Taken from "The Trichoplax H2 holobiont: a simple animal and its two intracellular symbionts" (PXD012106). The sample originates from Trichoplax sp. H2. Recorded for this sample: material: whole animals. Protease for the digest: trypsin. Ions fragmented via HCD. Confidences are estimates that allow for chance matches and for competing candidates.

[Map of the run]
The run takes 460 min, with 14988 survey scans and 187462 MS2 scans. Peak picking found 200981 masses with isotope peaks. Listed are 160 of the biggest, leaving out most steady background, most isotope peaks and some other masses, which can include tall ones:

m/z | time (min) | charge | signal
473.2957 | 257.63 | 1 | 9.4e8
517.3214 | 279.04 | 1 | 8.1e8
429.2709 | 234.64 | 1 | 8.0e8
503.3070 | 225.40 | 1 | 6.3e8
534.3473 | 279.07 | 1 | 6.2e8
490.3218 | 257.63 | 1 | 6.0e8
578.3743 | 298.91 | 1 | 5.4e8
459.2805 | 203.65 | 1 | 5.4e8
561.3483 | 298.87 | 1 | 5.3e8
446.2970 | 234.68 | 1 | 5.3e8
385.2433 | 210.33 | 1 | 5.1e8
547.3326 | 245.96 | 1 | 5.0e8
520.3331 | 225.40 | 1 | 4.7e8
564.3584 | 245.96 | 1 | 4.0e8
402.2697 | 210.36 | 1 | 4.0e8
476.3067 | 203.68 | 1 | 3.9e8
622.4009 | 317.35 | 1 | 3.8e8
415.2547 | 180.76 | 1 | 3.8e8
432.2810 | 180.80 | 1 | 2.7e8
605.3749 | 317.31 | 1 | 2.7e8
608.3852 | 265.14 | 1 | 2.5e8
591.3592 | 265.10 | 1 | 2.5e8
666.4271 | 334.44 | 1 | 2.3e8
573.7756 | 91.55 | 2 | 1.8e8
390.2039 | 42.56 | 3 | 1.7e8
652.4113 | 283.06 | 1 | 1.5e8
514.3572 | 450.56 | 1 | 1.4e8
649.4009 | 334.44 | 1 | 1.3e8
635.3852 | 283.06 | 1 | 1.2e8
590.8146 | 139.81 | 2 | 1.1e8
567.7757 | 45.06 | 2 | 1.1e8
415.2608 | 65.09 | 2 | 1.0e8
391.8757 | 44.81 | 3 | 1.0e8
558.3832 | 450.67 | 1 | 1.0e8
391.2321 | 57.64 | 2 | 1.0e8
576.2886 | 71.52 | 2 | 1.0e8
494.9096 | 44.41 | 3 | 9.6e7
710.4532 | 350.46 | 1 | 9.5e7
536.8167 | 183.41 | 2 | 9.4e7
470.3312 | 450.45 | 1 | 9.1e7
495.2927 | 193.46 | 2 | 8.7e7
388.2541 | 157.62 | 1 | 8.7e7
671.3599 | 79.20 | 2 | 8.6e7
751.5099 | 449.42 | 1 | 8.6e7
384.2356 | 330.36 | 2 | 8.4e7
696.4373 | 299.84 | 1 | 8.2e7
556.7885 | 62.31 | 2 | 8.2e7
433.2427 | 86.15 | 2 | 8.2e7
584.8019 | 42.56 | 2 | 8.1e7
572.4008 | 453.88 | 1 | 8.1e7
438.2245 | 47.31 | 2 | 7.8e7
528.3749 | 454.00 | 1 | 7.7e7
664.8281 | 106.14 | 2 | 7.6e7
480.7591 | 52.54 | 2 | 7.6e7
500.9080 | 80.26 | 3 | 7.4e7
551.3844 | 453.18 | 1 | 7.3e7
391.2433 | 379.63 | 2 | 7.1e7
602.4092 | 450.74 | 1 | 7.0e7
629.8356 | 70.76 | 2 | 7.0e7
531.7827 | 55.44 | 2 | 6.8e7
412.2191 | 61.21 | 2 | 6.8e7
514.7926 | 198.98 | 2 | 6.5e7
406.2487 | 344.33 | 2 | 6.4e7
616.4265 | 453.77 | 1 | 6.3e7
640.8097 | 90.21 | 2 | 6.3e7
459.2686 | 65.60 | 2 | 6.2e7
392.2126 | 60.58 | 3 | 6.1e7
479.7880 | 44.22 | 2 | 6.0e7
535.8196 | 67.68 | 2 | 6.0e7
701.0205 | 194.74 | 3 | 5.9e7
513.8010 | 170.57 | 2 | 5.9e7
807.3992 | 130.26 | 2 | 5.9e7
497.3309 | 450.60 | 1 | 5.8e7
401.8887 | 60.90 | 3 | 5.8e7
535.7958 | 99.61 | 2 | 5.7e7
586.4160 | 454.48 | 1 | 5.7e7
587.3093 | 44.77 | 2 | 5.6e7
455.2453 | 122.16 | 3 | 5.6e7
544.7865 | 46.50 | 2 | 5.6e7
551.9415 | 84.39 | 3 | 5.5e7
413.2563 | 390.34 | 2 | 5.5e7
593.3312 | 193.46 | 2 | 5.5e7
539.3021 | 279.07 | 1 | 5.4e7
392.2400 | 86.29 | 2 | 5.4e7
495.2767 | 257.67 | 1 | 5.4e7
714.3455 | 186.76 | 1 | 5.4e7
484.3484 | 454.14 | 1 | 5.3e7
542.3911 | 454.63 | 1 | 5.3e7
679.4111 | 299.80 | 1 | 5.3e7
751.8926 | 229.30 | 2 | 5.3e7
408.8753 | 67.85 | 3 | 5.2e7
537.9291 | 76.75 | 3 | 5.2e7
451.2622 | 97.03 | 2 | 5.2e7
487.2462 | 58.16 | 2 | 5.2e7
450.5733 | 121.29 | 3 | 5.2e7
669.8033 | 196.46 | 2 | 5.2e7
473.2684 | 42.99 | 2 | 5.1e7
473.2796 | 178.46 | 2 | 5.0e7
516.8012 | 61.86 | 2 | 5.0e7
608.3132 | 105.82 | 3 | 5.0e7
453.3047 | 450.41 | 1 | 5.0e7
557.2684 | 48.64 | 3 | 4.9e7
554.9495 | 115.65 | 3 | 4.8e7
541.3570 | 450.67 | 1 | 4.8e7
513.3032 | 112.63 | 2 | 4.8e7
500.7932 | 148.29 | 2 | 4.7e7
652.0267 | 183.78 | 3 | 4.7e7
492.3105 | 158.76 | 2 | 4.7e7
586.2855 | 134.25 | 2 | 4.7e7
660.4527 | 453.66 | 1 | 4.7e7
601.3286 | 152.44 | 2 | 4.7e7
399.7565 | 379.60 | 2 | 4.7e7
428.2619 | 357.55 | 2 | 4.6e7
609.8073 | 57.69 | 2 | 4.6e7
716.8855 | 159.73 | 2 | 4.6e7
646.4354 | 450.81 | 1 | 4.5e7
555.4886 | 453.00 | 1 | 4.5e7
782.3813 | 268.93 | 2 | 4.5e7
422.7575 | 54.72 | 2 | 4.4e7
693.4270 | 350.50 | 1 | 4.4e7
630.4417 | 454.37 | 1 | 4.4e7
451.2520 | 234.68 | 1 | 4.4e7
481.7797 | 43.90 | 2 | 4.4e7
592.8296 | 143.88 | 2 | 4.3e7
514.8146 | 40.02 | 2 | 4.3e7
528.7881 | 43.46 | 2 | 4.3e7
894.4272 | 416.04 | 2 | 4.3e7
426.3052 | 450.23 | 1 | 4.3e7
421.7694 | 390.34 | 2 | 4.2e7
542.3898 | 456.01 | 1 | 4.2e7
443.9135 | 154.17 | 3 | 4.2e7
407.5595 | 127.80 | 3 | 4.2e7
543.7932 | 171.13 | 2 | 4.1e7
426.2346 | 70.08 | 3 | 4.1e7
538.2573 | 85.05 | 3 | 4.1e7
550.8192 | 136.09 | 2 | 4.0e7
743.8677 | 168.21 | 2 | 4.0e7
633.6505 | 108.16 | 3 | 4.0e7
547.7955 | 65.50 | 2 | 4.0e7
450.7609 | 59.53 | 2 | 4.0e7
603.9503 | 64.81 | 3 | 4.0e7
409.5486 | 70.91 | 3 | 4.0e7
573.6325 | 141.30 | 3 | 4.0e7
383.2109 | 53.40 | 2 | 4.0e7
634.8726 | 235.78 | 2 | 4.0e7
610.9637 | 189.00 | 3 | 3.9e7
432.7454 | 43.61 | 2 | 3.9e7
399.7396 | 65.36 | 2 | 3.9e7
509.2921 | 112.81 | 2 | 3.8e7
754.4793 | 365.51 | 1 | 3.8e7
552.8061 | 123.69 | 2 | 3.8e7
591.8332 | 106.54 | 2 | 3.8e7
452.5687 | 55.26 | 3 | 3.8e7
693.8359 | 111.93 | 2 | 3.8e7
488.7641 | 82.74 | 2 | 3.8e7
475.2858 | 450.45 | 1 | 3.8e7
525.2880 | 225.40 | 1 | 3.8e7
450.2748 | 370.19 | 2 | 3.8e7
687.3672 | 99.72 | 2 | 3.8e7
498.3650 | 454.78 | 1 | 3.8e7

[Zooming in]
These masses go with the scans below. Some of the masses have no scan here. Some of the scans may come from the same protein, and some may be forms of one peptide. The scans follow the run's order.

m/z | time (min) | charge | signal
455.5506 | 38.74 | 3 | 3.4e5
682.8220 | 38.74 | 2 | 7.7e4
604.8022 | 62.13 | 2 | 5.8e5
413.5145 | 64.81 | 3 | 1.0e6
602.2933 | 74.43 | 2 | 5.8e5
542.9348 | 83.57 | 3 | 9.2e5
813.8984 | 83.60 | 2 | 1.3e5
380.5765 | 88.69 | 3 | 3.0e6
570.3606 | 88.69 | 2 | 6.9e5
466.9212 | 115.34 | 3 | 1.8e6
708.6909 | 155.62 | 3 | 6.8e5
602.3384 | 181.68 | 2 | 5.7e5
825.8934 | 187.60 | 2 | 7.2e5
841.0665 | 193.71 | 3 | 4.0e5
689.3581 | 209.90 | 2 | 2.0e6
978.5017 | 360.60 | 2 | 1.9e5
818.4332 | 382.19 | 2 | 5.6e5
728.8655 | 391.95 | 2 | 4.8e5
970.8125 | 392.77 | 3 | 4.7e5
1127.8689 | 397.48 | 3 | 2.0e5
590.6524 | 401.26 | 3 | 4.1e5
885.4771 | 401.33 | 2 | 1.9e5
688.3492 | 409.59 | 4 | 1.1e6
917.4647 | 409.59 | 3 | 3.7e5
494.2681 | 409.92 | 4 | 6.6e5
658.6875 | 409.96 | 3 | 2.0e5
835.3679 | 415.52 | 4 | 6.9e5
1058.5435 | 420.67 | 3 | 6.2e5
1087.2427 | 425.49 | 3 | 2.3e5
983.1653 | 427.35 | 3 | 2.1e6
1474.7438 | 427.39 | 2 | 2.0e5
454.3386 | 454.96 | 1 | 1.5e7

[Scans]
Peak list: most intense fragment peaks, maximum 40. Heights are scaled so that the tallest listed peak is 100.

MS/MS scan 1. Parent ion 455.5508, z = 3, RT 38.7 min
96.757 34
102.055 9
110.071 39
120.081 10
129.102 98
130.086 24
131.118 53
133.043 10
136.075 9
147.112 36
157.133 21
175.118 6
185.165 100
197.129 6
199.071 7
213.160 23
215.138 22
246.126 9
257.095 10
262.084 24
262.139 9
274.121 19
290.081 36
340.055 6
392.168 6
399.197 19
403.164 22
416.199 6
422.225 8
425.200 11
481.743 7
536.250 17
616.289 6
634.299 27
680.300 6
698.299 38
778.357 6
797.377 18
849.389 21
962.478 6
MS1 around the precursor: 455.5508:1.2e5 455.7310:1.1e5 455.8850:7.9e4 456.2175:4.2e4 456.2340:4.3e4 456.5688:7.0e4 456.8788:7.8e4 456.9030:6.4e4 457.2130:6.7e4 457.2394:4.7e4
Proposed sequence: LC(+57.02)ELANQHHDK
Match confidence: 99%
Source protein: Fatty acid synthase (TRIADDRAFT_31339, B3S912, Trichoplax adhaerens)
Ion assignments:
ion	m/z
y1 +K	147.112
y2 +D	262.139
y3 +H	399.197
y6 +NQH	778.357
y7 +A	849.389
y7++	425.200
y8 +L	962.478
y8++	481.743
b2 +LC(+57.02)	274.121
b3 +E	403.164
y1-H2O	129.102
y1-NH3	130.086
y7-H2O++	416.199
a2	246.126
Imm-E	102.055
Imm-H	110.071
Imm-C(cam)	133.043

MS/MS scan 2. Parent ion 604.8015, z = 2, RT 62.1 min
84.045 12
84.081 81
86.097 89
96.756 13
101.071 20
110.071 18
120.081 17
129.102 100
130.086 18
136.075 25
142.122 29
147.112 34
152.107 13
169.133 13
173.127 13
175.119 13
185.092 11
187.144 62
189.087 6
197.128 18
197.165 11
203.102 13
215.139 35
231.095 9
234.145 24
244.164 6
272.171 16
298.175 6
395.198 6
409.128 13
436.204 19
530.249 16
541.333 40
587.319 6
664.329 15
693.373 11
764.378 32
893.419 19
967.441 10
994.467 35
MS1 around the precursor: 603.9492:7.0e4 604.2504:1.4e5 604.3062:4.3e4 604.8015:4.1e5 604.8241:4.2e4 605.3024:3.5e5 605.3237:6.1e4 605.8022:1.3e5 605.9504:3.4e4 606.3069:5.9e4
Proposed sequence: LTTETNLSDSK
Match confidence: 99%
Source protein: Sjoegren syndrome/scleroderma autoantigen 1 (TRIADDRAFT_57151, B3S0S1, Trichoplax adhaerens)
Ion assignments:
ion	m/z
y1 +K	147.112
y2 +S	234.145
y4 +SD	436.204
y7 +TNL	764.378
y8 +E	893.419
y9 +T	994.467
b2 +LT	215.139
y1-H2O	129.102
y1-NH3	130.086
b2-H2O	197.128
b3-H2O	298.175
a2	187.144
int TT-H2O	185.092
int TT	203.102
int TE	231.095
Imm-E-H2O	84.045
Imm-K-NH3	84.081
Imm-L/I	86.097

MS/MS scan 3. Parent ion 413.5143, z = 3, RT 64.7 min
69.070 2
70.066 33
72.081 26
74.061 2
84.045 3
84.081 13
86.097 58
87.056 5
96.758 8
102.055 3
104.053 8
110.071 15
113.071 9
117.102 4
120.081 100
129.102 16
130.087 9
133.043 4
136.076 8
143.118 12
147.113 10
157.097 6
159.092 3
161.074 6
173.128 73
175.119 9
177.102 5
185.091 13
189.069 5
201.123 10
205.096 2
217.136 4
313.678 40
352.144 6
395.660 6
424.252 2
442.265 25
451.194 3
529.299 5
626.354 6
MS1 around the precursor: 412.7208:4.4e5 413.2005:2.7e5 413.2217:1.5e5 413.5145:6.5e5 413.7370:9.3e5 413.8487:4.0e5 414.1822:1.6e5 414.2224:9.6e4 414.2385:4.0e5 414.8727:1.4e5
Proposed sequence: FGMLSHDGSC(+57.02)K
Match confidence: 99%
Source protein: Fatty acid synthase (TRIADDRAFT_31339, B3S912, Trichoplax adhaerens)
Ion assignments:
ion	m/z
y1 +K	147.113
y1++	74.061
y4 +GSC(+57.02)	451.194
y6++ +HD	352.144
y7++ +S	395.660
b2 +FG	205.096
y1-H2O	129.102
y1-NH3	130.087
a2	177.102
Imm-K-NH3	84.081
Imm-L/I	86.097
Imm-M	104.053
Imm-H	110.071
Imm-F	120.081
Imm-C(cam)	133.043

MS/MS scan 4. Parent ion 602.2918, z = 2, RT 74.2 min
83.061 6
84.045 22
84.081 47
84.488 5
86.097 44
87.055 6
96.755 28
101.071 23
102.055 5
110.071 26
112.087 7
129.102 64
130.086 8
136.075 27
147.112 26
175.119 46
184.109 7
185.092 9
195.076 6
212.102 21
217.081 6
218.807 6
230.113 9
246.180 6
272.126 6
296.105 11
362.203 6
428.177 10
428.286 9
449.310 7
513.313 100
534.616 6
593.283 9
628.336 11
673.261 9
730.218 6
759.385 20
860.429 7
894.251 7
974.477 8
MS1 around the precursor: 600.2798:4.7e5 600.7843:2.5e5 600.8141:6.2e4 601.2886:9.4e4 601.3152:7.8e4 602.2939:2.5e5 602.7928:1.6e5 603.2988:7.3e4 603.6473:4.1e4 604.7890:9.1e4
Proposed sequence: QTNTMDPQLR
Match confidence: 99%
Source protein: Fatty acid synthase (TRIADDRAFT_31339, B3S912, Trichoplax adhaerens)
Ion assignments:
ion	m/z
y1 +R	175.119
y4 +PQL	513.313
y5 +D	628.336
y6 +M	759.385
y7 +T	860.429
y8 +N	974.477
b2 +QT	230.113
b2-H2O	212.102
b4-NH3	428.177
b6-H2O	673.261
a1	101.071
precursor-H2O++	593.283
Imm-Q-NH3	84.045
Imm-L/I	86.097
Imm-N	87.055
Imm-R-NH3	112.087

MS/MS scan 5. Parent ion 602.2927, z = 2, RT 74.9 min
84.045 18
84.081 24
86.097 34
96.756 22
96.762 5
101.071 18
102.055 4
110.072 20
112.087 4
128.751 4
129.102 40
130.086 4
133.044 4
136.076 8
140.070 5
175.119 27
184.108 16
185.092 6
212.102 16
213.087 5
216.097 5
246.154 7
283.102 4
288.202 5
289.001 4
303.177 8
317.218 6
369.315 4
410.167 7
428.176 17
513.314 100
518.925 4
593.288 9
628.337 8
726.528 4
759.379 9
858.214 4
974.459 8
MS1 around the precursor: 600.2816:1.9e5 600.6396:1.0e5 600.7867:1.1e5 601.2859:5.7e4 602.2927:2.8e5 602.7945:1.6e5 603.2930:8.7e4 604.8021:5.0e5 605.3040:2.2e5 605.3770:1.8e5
The same precursor as scan 4. Recurring here: scan 4's y1, y4, y5, y6 and y8.
Proposed sequence: QTNTMDPQLR
Match confidence: 99%
Source protein: Fatty acid synthase (TRIADDRAFT_31339, B3S912, Trichoplax adhaerens)
Ion assignments:
ion	m/z
y1 +R	175.119
y2 +L	288.202
y4 +PQ	513.314
y5 +D	628.337
y6 +M	759.379
y8 +NT	974.459
b2-H2O	212.102
b2-NH3	213.087
b4-NH3	428.176
a1	101.071
precursor-H2O++	593.288
int TN	216.097
Imm-Q-NH3	84.045
Imm-L/I	86.097
Imm-R-NH3	112.087

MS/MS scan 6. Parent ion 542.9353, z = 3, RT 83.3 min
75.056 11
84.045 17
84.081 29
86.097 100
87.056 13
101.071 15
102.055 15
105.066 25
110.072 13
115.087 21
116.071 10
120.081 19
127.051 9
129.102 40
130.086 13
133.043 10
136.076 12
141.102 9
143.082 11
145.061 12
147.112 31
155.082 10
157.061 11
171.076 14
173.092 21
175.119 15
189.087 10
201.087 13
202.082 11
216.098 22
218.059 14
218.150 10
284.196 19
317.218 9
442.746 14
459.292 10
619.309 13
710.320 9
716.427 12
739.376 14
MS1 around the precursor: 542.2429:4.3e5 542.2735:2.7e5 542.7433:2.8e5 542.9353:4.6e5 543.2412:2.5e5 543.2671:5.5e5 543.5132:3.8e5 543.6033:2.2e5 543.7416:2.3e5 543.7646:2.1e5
Proposed sequence: SNMGHSEPASGLAAVAK
Match confidence: 90%
Source protein: Fatty acid synthase (TRIADDRAFT_31339, B3S912, Trichoplax adhaerens)
Ion assignments:
ion	m/z
y1 +K	147.112
y2 +A	218.150
y3 +V	317.218
y5 +AA	459.292
y8 +SGL	716.427
b2 +SN	202.082
y1-H2O	129.102
y1-NH3	130.086
int ASG	216.098
Imm-E-H2O	84.045
Imm-K-NH3	84.081
Imm-L/I	86.097
Imm-N	87.056
Imm-E	102.055
Imm-H	110.072

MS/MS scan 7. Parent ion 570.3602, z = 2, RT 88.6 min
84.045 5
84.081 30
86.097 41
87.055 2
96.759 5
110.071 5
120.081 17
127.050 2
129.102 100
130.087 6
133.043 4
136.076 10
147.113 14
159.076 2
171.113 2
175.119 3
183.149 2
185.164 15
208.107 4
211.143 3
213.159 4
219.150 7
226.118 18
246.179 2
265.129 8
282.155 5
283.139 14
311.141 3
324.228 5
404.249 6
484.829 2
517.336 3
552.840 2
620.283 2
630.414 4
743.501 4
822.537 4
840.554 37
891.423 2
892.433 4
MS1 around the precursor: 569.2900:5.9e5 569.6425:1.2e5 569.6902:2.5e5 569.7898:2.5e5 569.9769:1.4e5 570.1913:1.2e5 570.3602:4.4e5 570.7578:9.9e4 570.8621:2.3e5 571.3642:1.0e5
Proposed sequence: GNKPLLIGTVK
Match confidence: 99%
Source protein: Fatty acid synthase (TRIADDRAFT_31339, B3S912, Trichoplax adhaerens)
Ion assignments:
ion	m/z
y1 +K	147.113
y2 +V	246.179
y4 +GT	404.249
y5 +I	517.336
y6 +L	630.414
y7 +L	743.501
y8 +P	840.554
y9++ +K	484.829
y1-H2O	129.102
y1-NH3	130.087
y8-H2O	822.537
b3-H2O	282.155
b3-NH3	283.139
int PLL	324.228
Imm-K-NH3	84.081
Imm-L/I	86.097
Imm-N	87.055

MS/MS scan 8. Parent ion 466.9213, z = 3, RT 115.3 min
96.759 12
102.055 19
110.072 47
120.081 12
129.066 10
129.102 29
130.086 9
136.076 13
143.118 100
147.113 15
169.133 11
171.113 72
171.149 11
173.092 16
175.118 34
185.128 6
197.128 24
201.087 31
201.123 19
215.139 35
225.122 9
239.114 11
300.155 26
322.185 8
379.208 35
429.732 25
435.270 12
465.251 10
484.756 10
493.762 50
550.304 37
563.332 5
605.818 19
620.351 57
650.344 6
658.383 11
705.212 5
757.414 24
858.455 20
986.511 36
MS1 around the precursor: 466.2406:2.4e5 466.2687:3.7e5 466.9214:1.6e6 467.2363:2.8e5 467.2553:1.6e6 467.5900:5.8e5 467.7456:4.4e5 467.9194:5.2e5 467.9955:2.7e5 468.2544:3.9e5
Proposed sequence: VAEIGATHGQLFR
Match confidence: 99%
Source protein: Fatty acid synthase (TRIADDRAFT_31339, B3S912, Trichoplax adhaerens)
Ion assignments:
ion	m/z
y1 +R	175.118
y2 +F	322.185
y3 +L	435.270
y4 +Q	563.332
y5 +G	620.351
y6 +H	757.414
y6++	379.208
y7 +T	858.455
y7++	429.732
y8++ +A	465.251
y9 +G	986.511
y9++	493.762
y10++ +I	550.304
y12++ +AE	650.344
b2 +VA	171.113
b3 +E	300.155
y9-H2O++	484.756
y11-H2O++	605.818
a2	143.118
int GA	129.066
int AT	173.092
int AE	201.087
int TH	239.114
Imm-E	102.055
Imm-H	110.072
Imm-F	120.081

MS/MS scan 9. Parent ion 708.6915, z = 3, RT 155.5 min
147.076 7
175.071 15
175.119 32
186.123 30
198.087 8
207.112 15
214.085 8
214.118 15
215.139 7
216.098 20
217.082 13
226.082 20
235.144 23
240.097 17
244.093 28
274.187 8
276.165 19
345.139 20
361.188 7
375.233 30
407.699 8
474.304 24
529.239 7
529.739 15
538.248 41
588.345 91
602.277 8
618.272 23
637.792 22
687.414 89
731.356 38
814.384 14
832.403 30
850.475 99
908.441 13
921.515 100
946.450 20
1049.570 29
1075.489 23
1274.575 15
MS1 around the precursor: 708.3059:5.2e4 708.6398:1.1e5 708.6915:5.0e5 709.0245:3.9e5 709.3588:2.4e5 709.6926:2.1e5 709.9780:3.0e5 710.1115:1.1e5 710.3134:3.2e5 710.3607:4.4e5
Proposed sequence: KGESSELTNEQAYVNVVTR
Match confidence: 99%
Source protein: Fatty acid synthase (TRIADDRAFT_31339, B3S912, Trichoplax adhaerens)
Ion assignments:
ion	m/z
y1 +R	175.119
y2 +T	276.165
y3 +V	375.233
y4 +V	474.304
y5 +N	588.345
y6 +V	687.414
y7 +Y	850.475
y8 +A	921.515
y9 +Q	1049.570
b2 +KG	186.123
b6	618.272
b7 +L	731.356
b8 +T	832.403
b9 +N	946.450
b10 +E	1075.489
b10++	538.248
b11++ +Q	602.277
b12 +A	1274.575
b12++	637.792
b8-H2O++	407.699
b10-H2O++	529.239
b10-NH3++	529.739
int SS-CO	147.076
int SS	175.071
int TN-H2O	198.087
int VN	214.118
int LT	215.139
int TN	216.098
int ES	217.082
int NE-H2O	226.082
int NE	244.093
int TNE	345.139

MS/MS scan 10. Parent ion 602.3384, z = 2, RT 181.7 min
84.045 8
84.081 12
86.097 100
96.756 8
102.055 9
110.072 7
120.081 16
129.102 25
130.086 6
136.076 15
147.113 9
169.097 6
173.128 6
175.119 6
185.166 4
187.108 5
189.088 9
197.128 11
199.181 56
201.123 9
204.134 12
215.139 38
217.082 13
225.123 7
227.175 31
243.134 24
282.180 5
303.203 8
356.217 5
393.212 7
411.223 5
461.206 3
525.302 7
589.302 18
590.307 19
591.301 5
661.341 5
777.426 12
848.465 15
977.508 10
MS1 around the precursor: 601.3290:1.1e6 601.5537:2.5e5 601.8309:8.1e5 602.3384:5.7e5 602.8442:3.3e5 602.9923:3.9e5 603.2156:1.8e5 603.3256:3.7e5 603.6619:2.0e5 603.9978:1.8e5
Proposed sequence: ILEAGGFNVVGK
Match confidence: 99%
Source protein: Fatty acid synthase (TRIADDRAFT_31339, B3S912, Trichoplax adhaerens)
Ion assignments:
ion	m/z
y1 +K	147.113
y2 +G	204.134
y3 +V	303.203
y8	777.426
y9 +A	848.465
y10 +E	977.508
b2 +IL	227.175
b3 +E	356.217
y1-H2O	129.102
y1-NH3	130.086
y2-NH3	187.108
a2	199.181
int LE-CO	215.139
int LE-H2O	225.123
int LE	243.134
Imm-E-H2O	84.045
Imm-K-NH3	84.081
Imm-L/I	86.097
Imm-E	102.055
Imm-F	120.081

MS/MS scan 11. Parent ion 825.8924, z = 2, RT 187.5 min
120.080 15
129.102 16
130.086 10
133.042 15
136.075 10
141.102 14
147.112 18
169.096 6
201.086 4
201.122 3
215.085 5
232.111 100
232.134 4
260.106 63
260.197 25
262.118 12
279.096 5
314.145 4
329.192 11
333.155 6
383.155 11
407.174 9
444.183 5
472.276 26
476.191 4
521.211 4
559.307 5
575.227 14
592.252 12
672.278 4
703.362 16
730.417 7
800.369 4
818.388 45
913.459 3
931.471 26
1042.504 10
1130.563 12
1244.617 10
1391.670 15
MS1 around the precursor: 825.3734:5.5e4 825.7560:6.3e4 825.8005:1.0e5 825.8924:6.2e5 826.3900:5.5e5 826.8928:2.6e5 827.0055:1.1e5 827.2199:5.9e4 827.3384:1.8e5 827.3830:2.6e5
Proposed sequence: C(+57.02)VFNAQLN(+0.98)GSSPDIK
Match confidence: 99%
Source protein: Fatty acid synthase (TRIADDRAFT_31339, B3S912, Trichoplax adhaerens)
Ion assignments:
ion	m/z
y1 +K	147.112
y2 +I	260.197
y4 +PD	472.276
y5 +S	559.307
y7 +GS	703.362
y8 +N(+0.98)	818.388
y9 +L	931.471
y11 +AQ	1130.563
y12 +N	1244.617
y13 +F	1391.670
b2 +C(+57.02)V	260.106
b3 +F	407.174
b4 +N	521.211
b5 +A	592.252
y1-H2O	129.102
y1-NH3	130.086
y8-H2O	800.369
y9-H2O	913.459
y10-NH3	1042.504
b5-NH3	575.227
a1	133.042
a2	232.111
int FN	262.118
int NAQ	314.145
int FNA	333.155
Imm-F	120.080

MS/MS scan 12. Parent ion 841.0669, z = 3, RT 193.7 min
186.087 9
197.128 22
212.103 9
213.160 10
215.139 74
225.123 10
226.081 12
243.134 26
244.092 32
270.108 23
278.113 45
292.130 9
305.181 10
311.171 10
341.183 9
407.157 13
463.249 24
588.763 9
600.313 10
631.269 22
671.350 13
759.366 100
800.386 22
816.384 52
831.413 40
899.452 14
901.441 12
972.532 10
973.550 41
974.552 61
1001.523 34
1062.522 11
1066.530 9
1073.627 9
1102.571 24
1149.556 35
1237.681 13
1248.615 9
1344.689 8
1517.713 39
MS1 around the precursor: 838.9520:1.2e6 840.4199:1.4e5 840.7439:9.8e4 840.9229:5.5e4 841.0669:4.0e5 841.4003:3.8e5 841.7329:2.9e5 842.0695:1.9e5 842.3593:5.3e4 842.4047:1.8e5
Proposed sequence: EIYNEAGINPGDVSYVEAHGTGTK
Match confidence: 99%
Source protein: Fatty acid synthase (TRIADDRAFT_31339, B3S912, Trichoplax adhaerens)
Ion assignments:
ion	m/z
y3 +GTK	305.181
y5 +GT	463.249
y6 +H	600.313
y7 +A	671.350
y8 +E	800.386
y9 +V	899.452
y10 +Y	1062.522
y11 +S	1149.556
y12 +V	1248.615
y15 +PGD	1517.713
y15++	759.366
y16++ +N	816.384
y18++ +GI	901.441
b2 +EI	243.134
b2-H2O	225.123
b5-H2O	631.269
a2	215.139
int NP	212.103
int NE-H2O	226.081
int NE	244.092
int PGD	270.108
int YN	278.113
int YNE	407.157

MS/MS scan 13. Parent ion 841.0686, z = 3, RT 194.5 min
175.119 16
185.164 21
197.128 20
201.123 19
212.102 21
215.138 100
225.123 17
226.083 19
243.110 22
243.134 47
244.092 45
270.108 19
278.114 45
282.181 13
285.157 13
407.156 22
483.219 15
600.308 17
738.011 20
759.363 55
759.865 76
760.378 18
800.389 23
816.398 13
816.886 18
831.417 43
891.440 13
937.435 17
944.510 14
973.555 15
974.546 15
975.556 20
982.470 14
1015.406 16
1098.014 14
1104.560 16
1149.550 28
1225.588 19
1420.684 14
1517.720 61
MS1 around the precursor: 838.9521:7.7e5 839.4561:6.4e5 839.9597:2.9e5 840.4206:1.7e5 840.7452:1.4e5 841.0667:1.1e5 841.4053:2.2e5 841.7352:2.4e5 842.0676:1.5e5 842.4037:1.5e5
The same precursor as scan 12. Recurring here: that scan's b2, y6, y8, y11, y15 and y15++.
Proposed sequence: EIYNEAGINPGDVSYVEAHGTGTK
Match confidence: 90%
Source protein: Fatty acid synthase (TRIADDRAFT_31339, B3S912, Trichoplax adhaerens)
Ion assignments:
ion	m/z
y6	600.308
y8 +EA	800.389
y11 +SYV	1149.550
y15	1517.720
y15++	759.363
b2 +EI	243.134
b2-H2O	225.123
a2	215.138
int PGD	270.108
int GIN	285.157
int YNE	407.156
y15++ isotope	759.865

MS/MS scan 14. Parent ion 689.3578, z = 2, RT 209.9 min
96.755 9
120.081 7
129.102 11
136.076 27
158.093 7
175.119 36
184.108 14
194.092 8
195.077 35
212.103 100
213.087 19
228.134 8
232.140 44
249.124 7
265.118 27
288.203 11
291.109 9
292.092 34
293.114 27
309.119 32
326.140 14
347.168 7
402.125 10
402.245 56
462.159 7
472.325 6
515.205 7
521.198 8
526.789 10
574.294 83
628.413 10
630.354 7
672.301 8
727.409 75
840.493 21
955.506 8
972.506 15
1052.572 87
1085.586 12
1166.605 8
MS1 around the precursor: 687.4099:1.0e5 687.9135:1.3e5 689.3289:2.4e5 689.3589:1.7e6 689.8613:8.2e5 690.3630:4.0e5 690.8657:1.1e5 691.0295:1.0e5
Proposed sequence: NPNPDIPGLLDGR
Match confidence: 99%
Source protein: Fatty acid synthase (TRIADDRAFT_31339, B3S912, Trichoplax adhaerens)
Ion assignments:
ion	m/z
y1 +R	175.119
y2 +G	232.140
y3 +D	347.168
y6 +GLL	630.354
y7 +P	727.409
y8 +I	840.493
y10 +PD	1052.572
y10++	526.789
y11 +N	1166.605
b2 +NP	212.103
y1-NH3	158.093
b2-H2O	194.092
b2-NH3	195.077
b3-NH3	309.119
b5-NH3	521.198
a2	184.108
int PD	213.087

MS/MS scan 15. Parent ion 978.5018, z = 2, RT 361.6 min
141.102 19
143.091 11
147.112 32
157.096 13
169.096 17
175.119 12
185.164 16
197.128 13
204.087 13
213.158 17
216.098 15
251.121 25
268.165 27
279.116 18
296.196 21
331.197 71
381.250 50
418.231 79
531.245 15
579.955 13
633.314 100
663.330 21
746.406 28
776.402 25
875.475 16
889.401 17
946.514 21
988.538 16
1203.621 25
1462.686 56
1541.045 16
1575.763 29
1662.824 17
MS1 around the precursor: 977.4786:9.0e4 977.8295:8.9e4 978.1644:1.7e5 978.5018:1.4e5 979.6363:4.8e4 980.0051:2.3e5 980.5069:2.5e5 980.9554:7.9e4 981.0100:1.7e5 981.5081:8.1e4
Proposed sequence: APVLIDDDEIVIAGISC(+57.02)R
Match confidence: 90%
Source protein: Fatty acid synthase (TRIADDRAFT_31339, B3S912, Trichoplax adhaerens)
Ion assignments:
ion	m/z
y1 +R	175.119
y6	663.330
y7 +I	776.402
y8 +V	875.475
y13	1462.686
y14 +I	1575.763
b2 +AP	169.096
b3 +V	268.165
b4 +L	381.250
a2	141.102

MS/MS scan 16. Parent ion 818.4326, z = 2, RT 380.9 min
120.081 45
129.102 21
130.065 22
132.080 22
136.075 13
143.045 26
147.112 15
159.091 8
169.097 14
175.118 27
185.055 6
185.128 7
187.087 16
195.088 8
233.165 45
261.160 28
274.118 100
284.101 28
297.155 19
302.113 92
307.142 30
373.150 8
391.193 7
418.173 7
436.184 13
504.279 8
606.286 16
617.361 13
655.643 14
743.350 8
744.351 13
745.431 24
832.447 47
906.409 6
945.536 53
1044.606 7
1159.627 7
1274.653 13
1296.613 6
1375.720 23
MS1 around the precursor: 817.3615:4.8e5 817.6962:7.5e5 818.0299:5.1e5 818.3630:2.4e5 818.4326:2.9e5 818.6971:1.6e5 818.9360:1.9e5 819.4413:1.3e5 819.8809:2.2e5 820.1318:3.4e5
Proposed sequence: LFTDDVLSGALLTDR
Match confidence: 99%
Source protein: Fatty acid synthase (TRIADDRAFT_31339, B3S912, Trichoplax adhaerens)
Ion assignments:
ion	m/z
y1 +R	175.118
y3 +TD	391.193
y4 +L	504.279
y5 +L	617.361
y7 +GA	745.431
y8 +S	832.447
y9 +L	945.536
y10 +V	1044.606
y11 +D	1159.627
y12 +D	1274.653
y13 +T	1375.720
b2 +LF	261.160
a2	233.165
Imm-F	120.081
Likely co-fragmented peptide: DWADPAQGQGEEFLYHAVEC(+57.02)K, charge 3, m/z 817.36; its peaks: y1 147.112, b2 302.113, y2 307.142, b3 373.150, y3 436.184, y6 743.350, y7 906.409

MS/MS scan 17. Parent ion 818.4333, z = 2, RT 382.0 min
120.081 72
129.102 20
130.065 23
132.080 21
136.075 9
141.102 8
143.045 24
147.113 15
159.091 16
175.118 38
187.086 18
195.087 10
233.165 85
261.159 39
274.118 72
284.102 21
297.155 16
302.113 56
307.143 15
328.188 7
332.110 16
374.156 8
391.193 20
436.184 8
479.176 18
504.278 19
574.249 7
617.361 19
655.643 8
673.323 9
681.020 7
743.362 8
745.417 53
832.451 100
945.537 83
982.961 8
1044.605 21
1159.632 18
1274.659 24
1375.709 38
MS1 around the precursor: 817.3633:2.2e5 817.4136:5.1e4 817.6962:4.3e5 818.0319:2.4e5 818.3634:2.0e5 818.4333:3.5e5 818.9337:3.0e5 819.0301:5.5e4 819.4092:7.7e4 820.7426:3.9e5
Same precursor as scan 16. The peaks in common include that scan's y5, y7, y8, y9, y10, y11, y12 and y13.
Proposed sequence: LFTDDVLSGALLTDR
Match confidence: 99%
Source protein: Fatty acid synthase (TRIADDRAFT_31339, B3S912, Trichoplax adhaerens)
Ion assignments:
ion	m/z
y1 +R	175.118
y3 +TD	391.193
y4 +L	504.278
y5 +L	617.361
y7 +GA	745.417
y8 +S	832.451
y9 +L	945.537
y10 +V	1044.605
y11 +D	1159.632
y12 +D	1274.659
y13 +T	1375.709
b2 +LF	261.159
b5-H2O	574.249
b6-H2O	673.323
a2	233.165
int DVL	328.188
int TDD	332.110
int FTDD	479.176
Imm-F	120.081

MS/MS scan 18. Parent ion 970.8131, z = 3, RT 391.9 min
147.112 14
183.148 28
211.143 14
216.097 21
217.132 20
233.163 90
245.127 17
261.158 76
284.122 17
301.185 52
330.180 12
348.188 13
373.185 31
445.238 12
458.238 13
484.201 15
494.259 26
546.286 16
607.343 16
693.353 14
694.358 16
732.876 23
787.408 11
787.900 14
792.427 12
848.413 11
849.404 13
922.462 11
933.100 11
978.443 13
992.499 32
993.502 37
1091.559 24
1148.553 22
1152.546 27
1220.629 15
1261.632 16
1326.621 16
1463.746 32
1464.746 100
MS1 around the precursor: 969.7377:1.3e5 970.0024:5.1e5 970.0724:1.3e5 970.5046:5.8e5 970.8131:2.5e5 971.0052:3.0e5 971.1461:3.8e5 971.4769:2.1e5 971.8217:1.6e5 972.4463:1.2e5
Proposed sequence: LPPDALPGDLASQDC(+57.02)VLGLEWSGKDEK
Match confidence: 90%
Source protein: Fatty acid synthase (TRIADDRAFT_31339, B3S912, Trichoplax adhaerens)
Ion assignments:
ion	m/z
y1 +K	147.112
y7	849.404
y8 +E	978.443
y10 +GL	1148.553
y11 +L	1261.632
y21++	1152.546
b2 +LP	211.143
b5 +PDA	494.259
b6 +L	607.343
a2	183.148

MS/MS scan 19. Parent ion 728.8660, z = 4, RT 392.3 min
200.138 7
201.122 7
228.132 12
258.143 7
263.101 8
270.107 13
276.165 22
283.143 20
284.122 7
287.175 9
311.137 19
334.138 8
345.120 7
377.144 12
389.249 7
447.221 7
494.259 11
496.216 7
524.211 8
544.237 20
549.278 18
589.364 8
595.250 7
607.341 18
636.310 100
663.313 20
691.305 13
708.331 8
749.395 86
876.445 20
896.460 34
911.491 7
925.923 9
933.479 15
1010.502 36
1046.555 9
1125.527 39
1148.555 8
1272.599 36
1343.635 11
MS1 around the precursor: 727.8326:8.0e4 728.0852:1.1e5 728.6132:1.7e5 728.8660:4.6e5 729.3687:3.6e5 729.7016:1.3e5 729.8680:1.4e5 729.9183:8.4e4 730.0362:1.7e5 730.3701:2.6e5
Proposed sequence: LPPDALPGDLASQDC(+57.02)VLGLEWSGKDEK picked at isotope +2
Match confidence: 60%
Source protein: Fatty acid synthase (TRIADDRAFT_31339, B3S912, Trichoplax adhaerens), if the peptide is right
Ion assignments:
ion	m/z
y10	1148.555
y16++	925.923
b5	494.259
b6 +L	607.341
b9 +PGD	876.445
y2-H2O	258.143

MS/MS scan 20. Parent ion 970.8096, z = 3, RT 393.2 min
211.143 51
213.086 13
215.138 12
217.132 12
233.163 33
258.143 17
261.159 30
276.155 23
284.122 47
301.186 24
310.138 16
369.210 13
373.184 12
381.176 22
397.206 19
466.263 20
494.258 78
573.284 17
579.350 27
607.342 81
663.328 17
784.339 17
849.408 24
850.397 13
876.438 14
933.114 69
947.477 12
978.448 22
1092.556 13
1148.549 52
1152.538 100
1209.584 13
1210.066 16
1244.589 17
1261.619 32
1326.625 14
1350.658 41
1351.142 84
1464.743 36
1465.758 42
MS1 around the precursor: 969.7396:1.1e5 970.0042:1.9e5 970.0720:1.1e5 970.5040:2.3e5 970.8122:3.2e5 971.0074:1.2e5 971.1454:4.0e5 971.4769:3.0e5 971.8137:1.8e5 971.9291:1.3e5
Same precursor as scan 18. Recurring here: that scan's b2, b5, b6, y7, y8, y10, y11 and y21++.
Proposed sequence: LPPDALPGDLASQDC(+57.02)VLGLEWSGKDEK
Match confidence: 90%
Source protein: Fatty acid synthase (TRIADDRAFT_31339, B3S912, Trichoplax adhaerens)
Ion assignments:
ion	m/z
y2 +EK	276.155
y6	663.328
y7 +W	849.408
y8 +E	978.448
y10 +GL	1148.549
y11 +L	1261.619
y21++	1152.538
y23++ +AL	1244.589
y25++ +PD	1350.658
y26+++ +P	933.114
b2 +LP	211.143
b5 +PDA	494.258
b6 +L	607.342
b9 +PGD	876.438
y2-H2O	258.143
a5	466.263
a6	579.350
int PD	213.086
int PDA	284.122
int PPD	310.138
int PPDA	381.176
int PDAL	397.206

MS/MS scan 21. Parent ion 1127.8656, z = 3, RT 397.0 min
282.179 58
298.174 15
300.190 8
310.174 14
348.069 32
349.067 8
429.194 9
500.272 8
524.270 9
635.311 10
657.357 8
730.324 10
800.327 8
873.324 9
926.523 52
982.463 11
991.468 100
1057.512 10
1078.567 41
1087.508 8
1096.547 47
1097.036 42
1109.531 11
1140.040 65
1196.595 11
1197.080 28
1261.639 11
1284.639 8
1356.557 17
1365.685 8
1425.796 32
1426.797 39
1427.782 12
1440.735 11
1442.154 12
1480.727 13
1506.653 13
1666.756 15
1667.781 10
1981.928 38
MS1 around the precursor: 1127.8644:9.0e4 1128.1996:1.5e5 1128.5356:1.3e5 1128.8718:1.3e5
Proposed sequence: VSLAEDDMEISPLPAFGEDDATPLSKEDVYK
Match confidence: 90%
Source protein: Fatty acid synthase (TRIADDRAFT_31339, B3S912, Trichoplax adhaerens)
Ion assignments:
ion	m/z
y2 +YK	310.174
y4 +DV	524.270
y9	1078.567
y12 +DAT	1365.685
y13 +D	1480.727
y15 +GE	1666.756
y18 +PAF	1981.928
y18++	991.468
y20++ +PL	1096.547
y21++ +S	1140.040
y22++ +I	1196.595
b3 +VSL	300.190
b5 +AE	500.272
b7 +DD	730.324
y18-H2O++	982.463
b3-H2O	282.179
int ISP	298.174
int LAED	429.194

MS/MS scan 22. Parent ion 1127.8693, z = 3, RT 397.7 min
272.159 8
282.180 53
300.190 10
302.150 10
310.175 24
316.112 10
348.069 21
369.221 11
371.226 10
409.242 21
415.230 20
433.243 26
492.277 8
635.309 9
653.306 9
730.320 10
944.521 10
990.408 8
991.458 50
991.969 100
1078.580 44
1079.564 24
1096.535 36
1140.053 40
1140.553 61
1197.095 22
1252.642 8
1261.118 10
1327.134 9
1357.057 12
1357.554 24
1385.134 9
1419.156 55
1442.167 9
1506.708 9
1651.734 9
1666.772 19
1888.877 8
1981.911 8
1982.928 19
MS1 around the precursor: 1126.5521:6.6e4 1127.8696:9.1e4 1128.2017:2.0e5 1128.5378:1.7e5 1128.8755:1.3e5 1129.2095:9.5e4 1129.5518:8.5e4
The same precursor as scan 21. The peaks in common include that scan's b7, y2, y9, y15, y18, y18++, y20++ and y21++.
Proposed sequence: VSLAEDDMEISPLPAFGEDDATPLSKEDVYK
Match confidence: 90%
Source protein: Fatty acid synthase (TRIADDRAFT_31339, B3S912, Trichoplax adhaerens)
Ion assignments:
ion	m/z
y2 +YK	310.175
y3 +V	409.242
y5 +ED	653.306
y9	1078.580
y15	1666.772
y18 +PAF	1981.911
y18++	991.458
y20++ +PL	1096.535
y21++ +S	1140.053
y23++ +EI	1261.118
b3 +VSL	300.190
b4 +A	371.226
b7 +EDD	730.320
b9 +ME	990.408
y5-H2O	635.309
b3-H2O	282.180
int SLA	272.159
int AED	316.112
y21++ isotope	1140.553
y18 isotope	1982.928

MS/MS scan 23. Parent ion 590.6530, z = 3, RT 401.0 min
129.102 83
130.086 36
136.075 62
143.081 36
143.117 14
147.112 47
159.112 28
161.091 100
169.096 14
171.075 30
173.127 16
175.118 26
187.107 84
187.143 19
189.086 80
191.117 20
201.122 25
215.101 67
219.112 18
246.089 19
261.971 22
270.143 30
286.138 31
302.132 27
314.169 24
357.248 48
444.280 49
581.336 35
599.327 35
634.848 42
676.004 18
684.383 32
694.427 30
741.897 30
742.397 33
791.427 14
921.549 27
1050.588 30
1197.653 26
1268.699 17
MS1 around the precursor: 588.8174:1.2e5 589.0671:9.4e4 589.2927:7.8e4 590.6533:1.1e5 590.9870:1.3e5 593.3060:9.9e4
Proposed sequence: TSVDVAFENILHSPLK
Match confidence: 99%
Source protein: Fatty acid synthase (TRIADDRAFT_31339, B3S912, Trichoplax adhaerens)
Ion assignments:
ion	m/z
y1 +K	147.112
y3 +PL	357.248
y4 +S	444.280
y5 +H	581.336
y6 +L	694.427
y8 +NI	921.549
y9 +E	1050.588
y10 +F	1197.653
y10++	599.327
y11 +A	1268.699
y11++	634.848
y12++ +V	684.383
y13++ +D	741.897
y14++ +V	791.427
b2 +TS	189.086
y1-H2O	129.102
y1-NH3	130.086
b2-H2O	171.075
b3-H2O	270.143
a2	161.091
int SV-CO	159.112
int SV-H2O	169.096
int SV	187.107
int AF-CO	191.117
int VD	215.101
int AF	219.112
int DVA	286.138
int SVD	302.132
int VDV	314.169
y13++ isotope	742.397

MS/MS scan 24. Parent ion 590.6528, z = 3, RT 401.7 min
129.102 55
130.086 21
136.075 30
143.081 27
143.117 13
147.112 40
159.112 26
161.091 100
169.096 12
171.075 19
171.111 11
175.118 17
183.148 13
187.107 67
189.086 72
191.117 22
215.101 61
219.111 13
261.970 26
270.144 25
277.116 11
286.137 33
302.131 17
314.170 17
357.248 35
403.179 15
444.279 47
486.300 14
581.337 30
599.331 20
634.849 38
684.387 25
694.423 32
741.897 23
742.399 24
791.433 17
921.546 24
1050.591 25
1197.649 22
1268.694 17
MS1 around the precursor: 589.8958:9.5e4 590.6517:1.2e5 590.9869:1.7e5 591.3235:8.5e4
The same precursor as scan 23. The peaks in common include scan 23's y9, y10, y10++, y11, y11++, y12++, y13++ and y14++.
Proposed sequence: TSVDVAFENILHSPLK
Match confidence: 99%
Source protein: Fatty acid synthase (TRIADDRAFT_31339, B3S912, Trichoplax adhaerens)
Ion assignments:
ion	m/z
y1 +K	147.112
y3 +PL	357.248
y4 +S	444.279
y5 +H	581.337
y6 +L	694.423
y8 +NI	921.546
y9 +E	1050.591
y10 +F	1197.649
y10++	599.331
y11 +A	1268.694
y11++	634.849
y12++ +V	684.387
y13++ +D	741.897
y14++ +V	791.433
b2 +TS	189.086
b4 +VD	403.179
y1-H2O	129.102
y1-NH3	130.086
b2-H2O	171.075
b3-H2O	270.144
a2	161.091
int VA-CO	143.117
int SV-CO	159.112
int SV-H2O	169.096
int VA	171.111
int SV	187.107
int AF-CO	191.117
int VD	215.101
int AF	219.111
int FE	277.116
int DVA	286.137
int SVD	302.131
int VDV	314.170
y13++ isotope	742.399

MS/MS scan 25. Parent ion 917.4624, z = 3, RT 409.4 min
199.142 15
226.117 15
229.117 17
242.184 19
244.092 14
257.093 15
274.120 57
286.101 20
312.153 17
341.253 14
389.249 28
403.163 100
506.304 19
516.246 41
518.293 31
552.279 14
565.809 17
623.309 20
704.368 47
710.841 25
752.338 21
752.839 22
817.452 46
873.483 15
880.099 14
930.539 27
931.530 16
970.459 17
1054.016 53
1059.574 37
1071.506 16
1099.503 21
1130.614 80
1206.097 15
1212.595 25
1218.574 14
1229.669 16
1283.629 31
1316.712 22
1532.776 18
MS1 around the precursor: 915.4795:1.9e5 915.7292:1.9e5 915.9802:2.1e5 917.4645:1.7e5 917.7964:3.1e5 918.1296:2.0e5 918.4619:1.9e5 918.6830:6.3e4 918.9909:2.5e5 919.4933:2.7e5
Proposed sequence: IC(+57.02)ELKPDNTFSESVAEILWENKK
Match confidence: 99%
Source protein: Fatty acid synthase (TRIADDRAFT_31339, B3S912, Trichoplax adhaerens)
Ion assignments:
ion	m/z
y3 +NKK	389.249
y4 +E	518.293
y5 +W	704.368
y6 +L	817.452
y7 +I	930.539
y8 +E	1059.574
y9 +A	1130.614
y9++	565.809
y10 +V	1229.669
y11 +S	1316.712
y13 +SE	1532.776
y18++	1054.016
b2 +IC(+57.02)	274.120
b3 +E	403.163
b4 +L	516.246
b8	970.459
b9 +T	1071.506
b10 +F	1218.574
b13-H2O++	752.338
int LK	242.184
int EN	244.092
b13-H2O++ isotope	752.839

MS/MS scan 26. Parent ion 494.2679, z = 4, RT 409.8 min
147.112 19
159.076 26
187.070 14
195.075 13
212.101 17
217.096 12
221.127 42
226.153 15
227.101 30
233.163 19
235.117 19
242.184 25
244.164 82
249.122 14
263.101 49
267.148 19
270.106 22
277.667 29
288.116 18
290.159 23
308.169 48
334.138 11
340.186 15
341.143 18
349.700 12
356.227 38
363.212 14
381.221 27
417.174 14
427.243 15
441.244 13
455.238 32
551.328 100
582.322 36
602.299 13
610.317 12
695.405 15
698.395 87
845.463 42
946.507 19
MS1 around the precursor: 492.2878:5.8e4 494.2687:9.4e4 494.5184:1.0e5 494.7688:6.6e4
Proposed sequence: LKNPELFDATFFGIHPK
Match confidence: 99%
Source protein: Fatty acid synthase (TRIADDRAFT_31339, B3S912, Trichoplax adhaerens)
Ion assignments:
ion	m/z
y1 +K	147.112
y2 +P	244.164
y3 +H	381.221
y5 +GI	551.328
y6 +F	698.395
y6++	349.700
y7 +F	845.463
y8 +T	946.507
b2 +LK	242.184
b3 +N	356.227
b5 +PE	582.322
b6 +L	695.405
y2-H2O	226.153
y3-H2O	363.212
int DA-CO	159.076
int DA	187.070
int NP	212.101
int TF-CO	221.127
int PE	227.101
int HP	235.117
int TF	249.122
int FD	263.101
int DAT-H2O	270.106
int DAT	288.116
int GIH	308.169
int FDA	334.138
int PEL	340.186
int NPE	341.143
int FGIH	455.238

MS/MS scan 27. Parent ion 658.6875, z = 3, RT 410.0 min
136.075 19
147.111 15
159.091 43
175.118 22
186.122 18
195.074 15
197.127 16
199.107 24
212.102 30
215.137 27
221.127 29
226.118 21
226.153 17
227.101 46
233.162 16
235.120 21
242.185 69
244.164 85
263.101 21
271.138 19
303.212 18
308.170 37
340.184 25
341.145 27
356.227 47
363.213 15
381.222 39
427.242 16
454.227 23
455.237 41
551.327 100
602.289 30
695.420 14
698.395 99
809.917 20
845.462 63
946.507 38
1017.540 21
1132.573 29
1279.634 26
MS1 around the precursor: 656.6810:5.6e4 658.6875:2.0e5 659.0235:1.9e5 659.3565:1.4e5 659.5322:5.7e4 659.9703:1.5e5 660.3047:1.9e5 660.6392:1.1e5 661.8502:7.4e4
Same neutral mass as scan 26, in a different charge state and at about the same time. The peaks in common include that scan's b3, y1, y2, y3, y5, y6, y7 and y8.
Proposed sequence: LKNPELFDATFFGIHPK
Match confidence: 99%
Source protein: Fatty acid synthase (TRIADDRAFT_31339, B3S912, Trichoplax adhaerens)
Ion assignments:
ion	m/z
y1 +K	147.111
y2 +P	244.164
y3 +H	381.222
y5 +GI	551.327
y6 +F	698.395
y7 +F	845.462
y8 +T	946.507
y9 +A	1017.540
y10 +D	1132.573
y11 +F	1279.634
y14++ +PEL	809.917
b2 +LK	242.185
b3 +N	356.227
y2-H2O	226.153
y3-H2O	363.213
int PE-CO	199.107
int NP	212.102
int PE	227.101
int HP	235.120
int FD	263.101
int GIH	308.170
int PEL	340.184
int NPE	341.145
int NPEL	454.227
int FGIH	455.237

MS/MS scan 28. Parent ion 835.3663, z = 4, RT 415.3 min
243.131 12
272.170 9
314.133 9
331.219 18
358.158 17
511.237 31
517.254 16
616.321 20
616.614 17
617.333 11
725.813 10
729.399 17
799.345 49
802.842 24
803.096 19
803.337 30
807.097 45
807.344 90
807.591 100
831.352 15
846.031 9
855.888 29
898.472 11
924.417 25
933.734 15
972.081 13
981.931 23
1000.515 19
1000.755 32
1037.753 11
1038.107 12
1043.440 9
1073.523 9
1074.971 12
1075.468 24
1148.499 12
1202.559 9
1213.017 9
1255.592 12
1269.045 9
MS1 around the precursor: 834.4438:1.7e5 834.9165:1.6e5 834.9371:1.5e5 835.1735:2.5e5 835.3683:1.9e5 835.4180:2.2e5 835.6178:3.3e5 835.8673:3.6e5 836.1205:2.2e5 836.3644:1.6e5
Proposed sequence: LPESNNMQEFWDHLFNAEDMVTEDDRR
Match confidence: 90%
Source protein: Fatty acid synthase (TRIADDRAFT_31339, B3S912, Trichoplax adhaerens)
Ion assignments:
ion	m/z
y2 +RR	331.219
y8++	511.237
y12++	725.813
y13++ +F	799.345
y14++ +L	855.888
y15++ +H	924.417
y15+++	616.614
y16++ +D	981.931
y17++ +W	1074.971
y18++ +F	1148.499
y19++ +E	1213.017
y26++++	807.097
b9	1043.440
int PES	314.133
y26++++ isotope	807.344
y26++++ 2nd isotope	807.591
y17++ isotope	1075.468

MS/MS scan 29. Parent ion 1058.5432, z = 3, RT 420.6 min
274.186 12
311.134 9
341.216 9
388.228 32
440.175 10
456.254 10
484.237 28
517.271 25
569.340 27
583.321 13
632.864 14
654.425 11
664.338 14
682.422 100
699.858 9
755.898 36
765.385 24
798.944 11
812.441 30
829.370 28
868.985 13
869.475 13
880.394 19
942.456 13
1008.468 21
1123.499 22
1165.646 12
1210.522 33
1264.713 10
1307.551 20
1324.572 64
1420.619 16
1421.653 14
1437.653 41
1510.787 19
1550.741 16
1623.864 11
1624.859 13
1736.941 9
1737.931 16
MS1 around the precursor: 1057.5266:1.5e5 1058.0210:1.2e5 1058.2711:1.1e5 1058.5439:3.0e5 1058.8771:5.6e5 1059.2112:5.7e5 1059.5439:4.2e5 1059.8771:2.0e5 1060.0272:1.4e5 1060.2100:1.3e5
Proposed sequence: AREVLLPTGLDVMDLLLNSDQDTFENVR
Match confidence: 99%
Source protein: a variant or close relative of Fatty acid synthase (TRIADDRAFT_31339, B3S912, Trichoplax adhaerens)
Ion assignments:
ion	m/z
y2 +VR	274.186
y3 +N	388.228
y4 +E	517.271
y5 +F	664.338
y6 +T	765.385
y8 +QD	1008.468
y9 +D	1123.499
y10 +S	1210.522
y11 +N	1324.572
y12 +L	1437.653
y13 +L	1550.741
b4	456.254
b5 +L	569.340
b6 +L	682.422
b11	1165.646
b12 +V	1264.713
b12++	632.864
b14 +MD	1510.787
b14++	755.898
b15 +L	1623.864
b15++	812.441
b16 +L	1736.941
b16++	868.985
y11-NH3	1307.551
y12-NH3	1420.619
a6	654.425
int LLN	341.216
int PTGLD	484.237
b15 isotope	1624.859
b16 isotope	1737.931

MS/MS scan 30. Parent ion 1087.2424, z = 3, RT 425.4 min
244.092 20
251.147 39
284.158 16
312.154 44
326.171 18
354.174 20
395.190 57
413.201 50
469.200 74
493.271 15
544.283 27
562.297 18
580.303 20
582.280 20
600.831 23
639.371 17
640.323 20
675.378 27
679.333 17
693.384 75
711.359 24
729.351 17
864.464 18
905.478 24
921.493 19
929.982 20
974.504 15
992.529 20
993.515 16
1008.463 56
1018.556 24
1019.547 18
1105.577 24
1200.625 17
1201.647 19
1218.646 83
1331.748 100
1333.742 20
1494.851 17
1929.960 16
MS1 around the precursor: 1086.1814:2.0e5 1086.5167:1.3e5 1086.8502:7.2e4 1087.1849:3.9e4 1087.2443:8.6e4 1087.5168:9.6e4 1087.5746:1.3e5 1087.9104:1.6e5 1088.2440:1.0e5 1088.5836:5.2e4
Proposed sequence: IHIESLPDLSLLPDVTGGLAPLPAANDLFSSS
Match confidence: 90%
Source protein: CID domain-containing protein (TRIADDRAFT_63566, B3RJ18, Trichoplax adhaerens)
Ion assignments:
ion	m/z
y10	1008.463
b2 +IH	251.147
b4 +IE	493.271
b5 +S	580.303
b6 +L	693.384
b8 +PD	905.478
b9 +L	1018.556
b10 +S	1105.577
b11 +L	1218.646
b12 +L	1331.748
b5-H2O	562.297
b6-H2O	675.378
b10-H2O++	544.283
b11-H2O++	600.831
b24-H2O++	1201.647
int PDV	312.154
int LPD	326.171
int PAAN	354.174
int SLPD	413.201
int PAAND	469.200
int PAANDL	582.280

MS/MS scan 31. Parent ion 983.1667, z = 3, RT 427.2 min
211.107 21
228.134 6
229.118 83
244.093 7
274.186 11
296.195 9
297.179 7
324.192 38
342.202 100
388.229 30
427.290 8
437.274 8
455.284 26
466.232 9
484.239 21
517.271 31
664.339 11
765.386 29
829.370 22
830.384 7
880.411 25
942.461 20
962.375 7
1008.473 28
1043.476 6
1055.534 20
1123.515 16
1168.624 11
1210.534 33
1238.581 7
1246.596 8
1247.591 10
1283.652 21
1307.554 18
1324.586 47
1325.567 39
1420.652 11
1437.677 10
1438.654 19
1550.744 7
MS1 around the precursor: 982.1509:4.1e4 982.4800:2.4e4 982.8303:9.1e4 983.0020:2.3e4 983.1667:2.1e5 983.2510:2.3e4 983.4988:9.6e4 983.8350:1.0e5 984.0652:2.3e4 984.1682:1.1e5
Proposed sequence: EVLLPTGLDVMDLLLNSDQDTFENVR picked at isotope +1
Match confidence: 99%
Source protein: a variant or close relative of Fatty acid synthase (TRIADDRAFT_31339, B3S912, Trichoplax adhaerens)
Ion assignments:
ion	m/z
y2 +VR	274.186
y3 +N	388.229
y4 +E	517.271
y5 +F	664.339
y6 +T	765.386
y7 +D	880.411
y8 +Q	1008.473
y10 +SD	1210.534
y11 +N	1324.586
y13 +LL	1550.744
y22++	1246.596
b2 +EV	229.118
b3 +L	342.202
b4 +L	455.284
b11	1168.624
b12 +D	1283.652
y11-NH3	1307.554
b2-H2O	211.107
b3-H2O	324.192
b4-H2O	437.274
a4	427.290
int LN	228.134
int DQ	244.093
int PTGLD	484.239

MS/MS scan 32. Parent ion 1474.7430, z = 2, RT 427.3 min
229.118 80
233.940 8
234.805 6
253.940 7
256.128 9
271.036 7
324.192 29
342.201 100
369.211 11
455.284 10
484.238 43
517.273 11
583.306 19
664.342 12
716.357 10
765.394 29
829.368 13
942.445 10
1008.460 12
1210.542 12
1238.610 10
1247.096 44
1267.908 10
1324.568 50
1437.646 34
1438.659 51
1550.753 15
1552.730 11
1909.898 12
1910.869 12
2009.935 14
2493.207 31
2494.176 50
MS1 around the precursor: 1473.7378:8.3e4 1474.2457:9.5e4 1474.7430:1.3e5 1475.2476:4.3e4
Proposed sequence: EVLLPTGLDVMDLLLNSDQDTFENVR picked at isotope +2
Match confidence: 90%
Source protein: a variant or close relative of Fatty acid synthase (TRIADDRAFT_31339, B3S912, Trichoplax adhaerens)
Ion assignments:
ion	m/z
y4	517.273
y5 +F	664.342
y6 +T	765.394
y8 +QD	1008.460
y10 +SD	1210.542
y11 +N	1324.568
y12 +L	1437.646
y13 +L	1550.753
y16 +MDL	1909.898
b2 +EV	229.118
b3 +L	342.201
b4 +L	455.284
b3-H2O	324.192
int PTG	256.128
int LPTG	369.211
int PTGLD	484.238
int PTGLDV	583.306
y12 isotope	1438.659

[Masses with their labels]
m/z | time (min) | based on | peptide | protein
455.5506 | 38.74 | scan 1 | LC(+57.02)ELANQHHDK | Fatty acid synthase (B3S912)
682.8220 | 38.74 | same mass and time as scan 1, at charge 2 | LC(+57.02)ELANQHHDK | Fatty acid synthase (B3S912)
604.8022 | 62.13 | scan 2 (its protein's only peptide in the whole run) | LTTETNLSDSK | Sjoegren syndrome/scleroderma autoantigen 1 (B3S0S1) (rests on one peptide)
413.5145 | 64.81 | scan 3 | FGMLSHDGSC(+57.02)K | Fatty acid synthase (B3S912)
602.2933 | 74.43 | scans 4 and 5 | QTNTMDPQLR | Fatty acid synthase (B3S912)
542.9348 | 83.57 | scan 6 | SNMGHSEPASGLAAVAK | Fatty acid synthase (B3S912)
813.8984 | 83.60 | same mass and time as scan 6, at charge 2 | SNMGHSEPASGLAAVAK | Fatty acid synthase (B3S912)
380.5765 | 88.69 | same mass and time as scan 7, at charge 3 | GNKPLLIGTVK | Fatty acid synthase (B3S912)
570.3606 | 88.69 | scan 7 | GNKPLLIGTVK | Fatty acid synthase (B3S912)
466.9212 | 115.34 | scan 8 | VAEIGATHGQLFR | Fatty acid synthase (B3S912)
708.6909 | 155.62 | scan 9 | KGESSELTNEQAYVNVVTR | Fatty acid synthase (B3S912)
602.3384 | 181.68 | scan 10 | ILEAGGFNVVGK | Fatty acid synthase (B3S912)
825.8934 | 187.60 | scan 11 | C(+57.02)VFNAQLN(+0.98)GSSPDIK | Fatty acid synthase (B3S912)
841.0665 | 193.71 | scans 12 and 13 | EIYNEAGINPGDVSYVEAHGTGTK | Fatty acid synthase (B3S912)
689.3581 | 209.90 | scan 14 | NPNPDIPGLLDGR | Fatty acid synthase (B3S912)
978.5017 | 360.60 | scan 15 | APVLIDDDEIVIAGISC(+57.02)R | Fatty acid synthase (B3S912)
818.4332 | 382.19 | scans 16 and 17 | LFTDDVLSGALLTDR | Fatty acid synthase (B3S912)
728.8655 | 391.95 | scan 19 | LPPDALPGDLASQDC(+57.02)VLGLEWSGKDEK picked at isotope +2 (uncertain) | Fatty acid synthase (B3S912), if the peptide is right
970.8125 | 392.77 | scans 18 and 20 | LPPDALPGDLASQDC(+57.02)VLGLEWSGKDEK | Fatty acid synthase (B3S912)
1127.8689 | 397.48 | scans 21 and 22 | VSLAEDDMEISPLPAFGEDDATPLSKEDVYK | Fatty acid synthase (B3S912)
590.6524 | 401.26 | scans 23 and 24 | TSVDVAFENILHSPLK | Fatty acid synthase (B3S912)
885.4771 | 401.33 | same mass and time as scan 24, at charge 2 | TSVDVAFENILHSPLK | Fatty acid synthase (B3S912)
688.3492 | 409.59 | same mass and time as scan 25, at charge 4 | IC(+57.02)ELKPDNTFSESVAEILWENKK | Fatty acid synthase (B3S912)
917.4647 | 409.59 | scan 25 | IC(+57.02)ELKPDNTFSESVAEILWENKK | Fatty acid synthase (B3S912)
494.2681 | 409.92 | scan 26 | LKNPELFDATFFGIHPK | Fatty acid synthase (B3S912)
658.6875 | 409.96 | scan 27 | LKNPELFDATFFGIHPK | Fatty acid synthase (B3S912)
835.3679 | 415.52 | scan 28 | LPESNNMQEFWDHLFNAEDMVTEDDRR | Fatty acid synthase (B3S912)
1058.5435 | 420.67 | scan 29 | AREVLLPTGLDVMDLLLNSDQDTFENVR | a variant or close relative of Fatty acid synthase (B3S912)
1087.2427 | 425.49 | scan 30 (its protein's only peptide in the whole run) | IHIESLPDLSLLPDVTGGLAPLPAANDLFSSS | CID domain-containing protein (B3RJ18) (rests on one peptide)
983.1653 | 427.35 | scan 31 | EVLLPTGLDVMDLLLNSDQDTFENVR picked at isotope +1 | a variant or close relative of Fatty acid synthase (B3S912)
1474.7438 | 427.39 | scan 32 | EVLLPTGLDVMDLLLNSDQDTFENVR picked at isotope +2 | a variant or close relative of Fatty acid synthase (B3S912)
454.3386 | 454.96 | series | likely a PEG-type polymer or detergent, in a series with steps of C2H4O | -

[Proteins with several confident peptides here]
- Scans 1, 3, 4, 5, 6, 7, 8, 9, 10, 11, 12, 13, 14, 15, 16, 17, 18, 20, 21, 22, 23, 24, 25, 26, 27, 28, 29, 31 and 32: 21 peptides of Fatty acid synthase (TRIADDRAFT_31339, B3S912, Trichoplax adhaerens) or of its close relatives. Scan 19 may belong here too.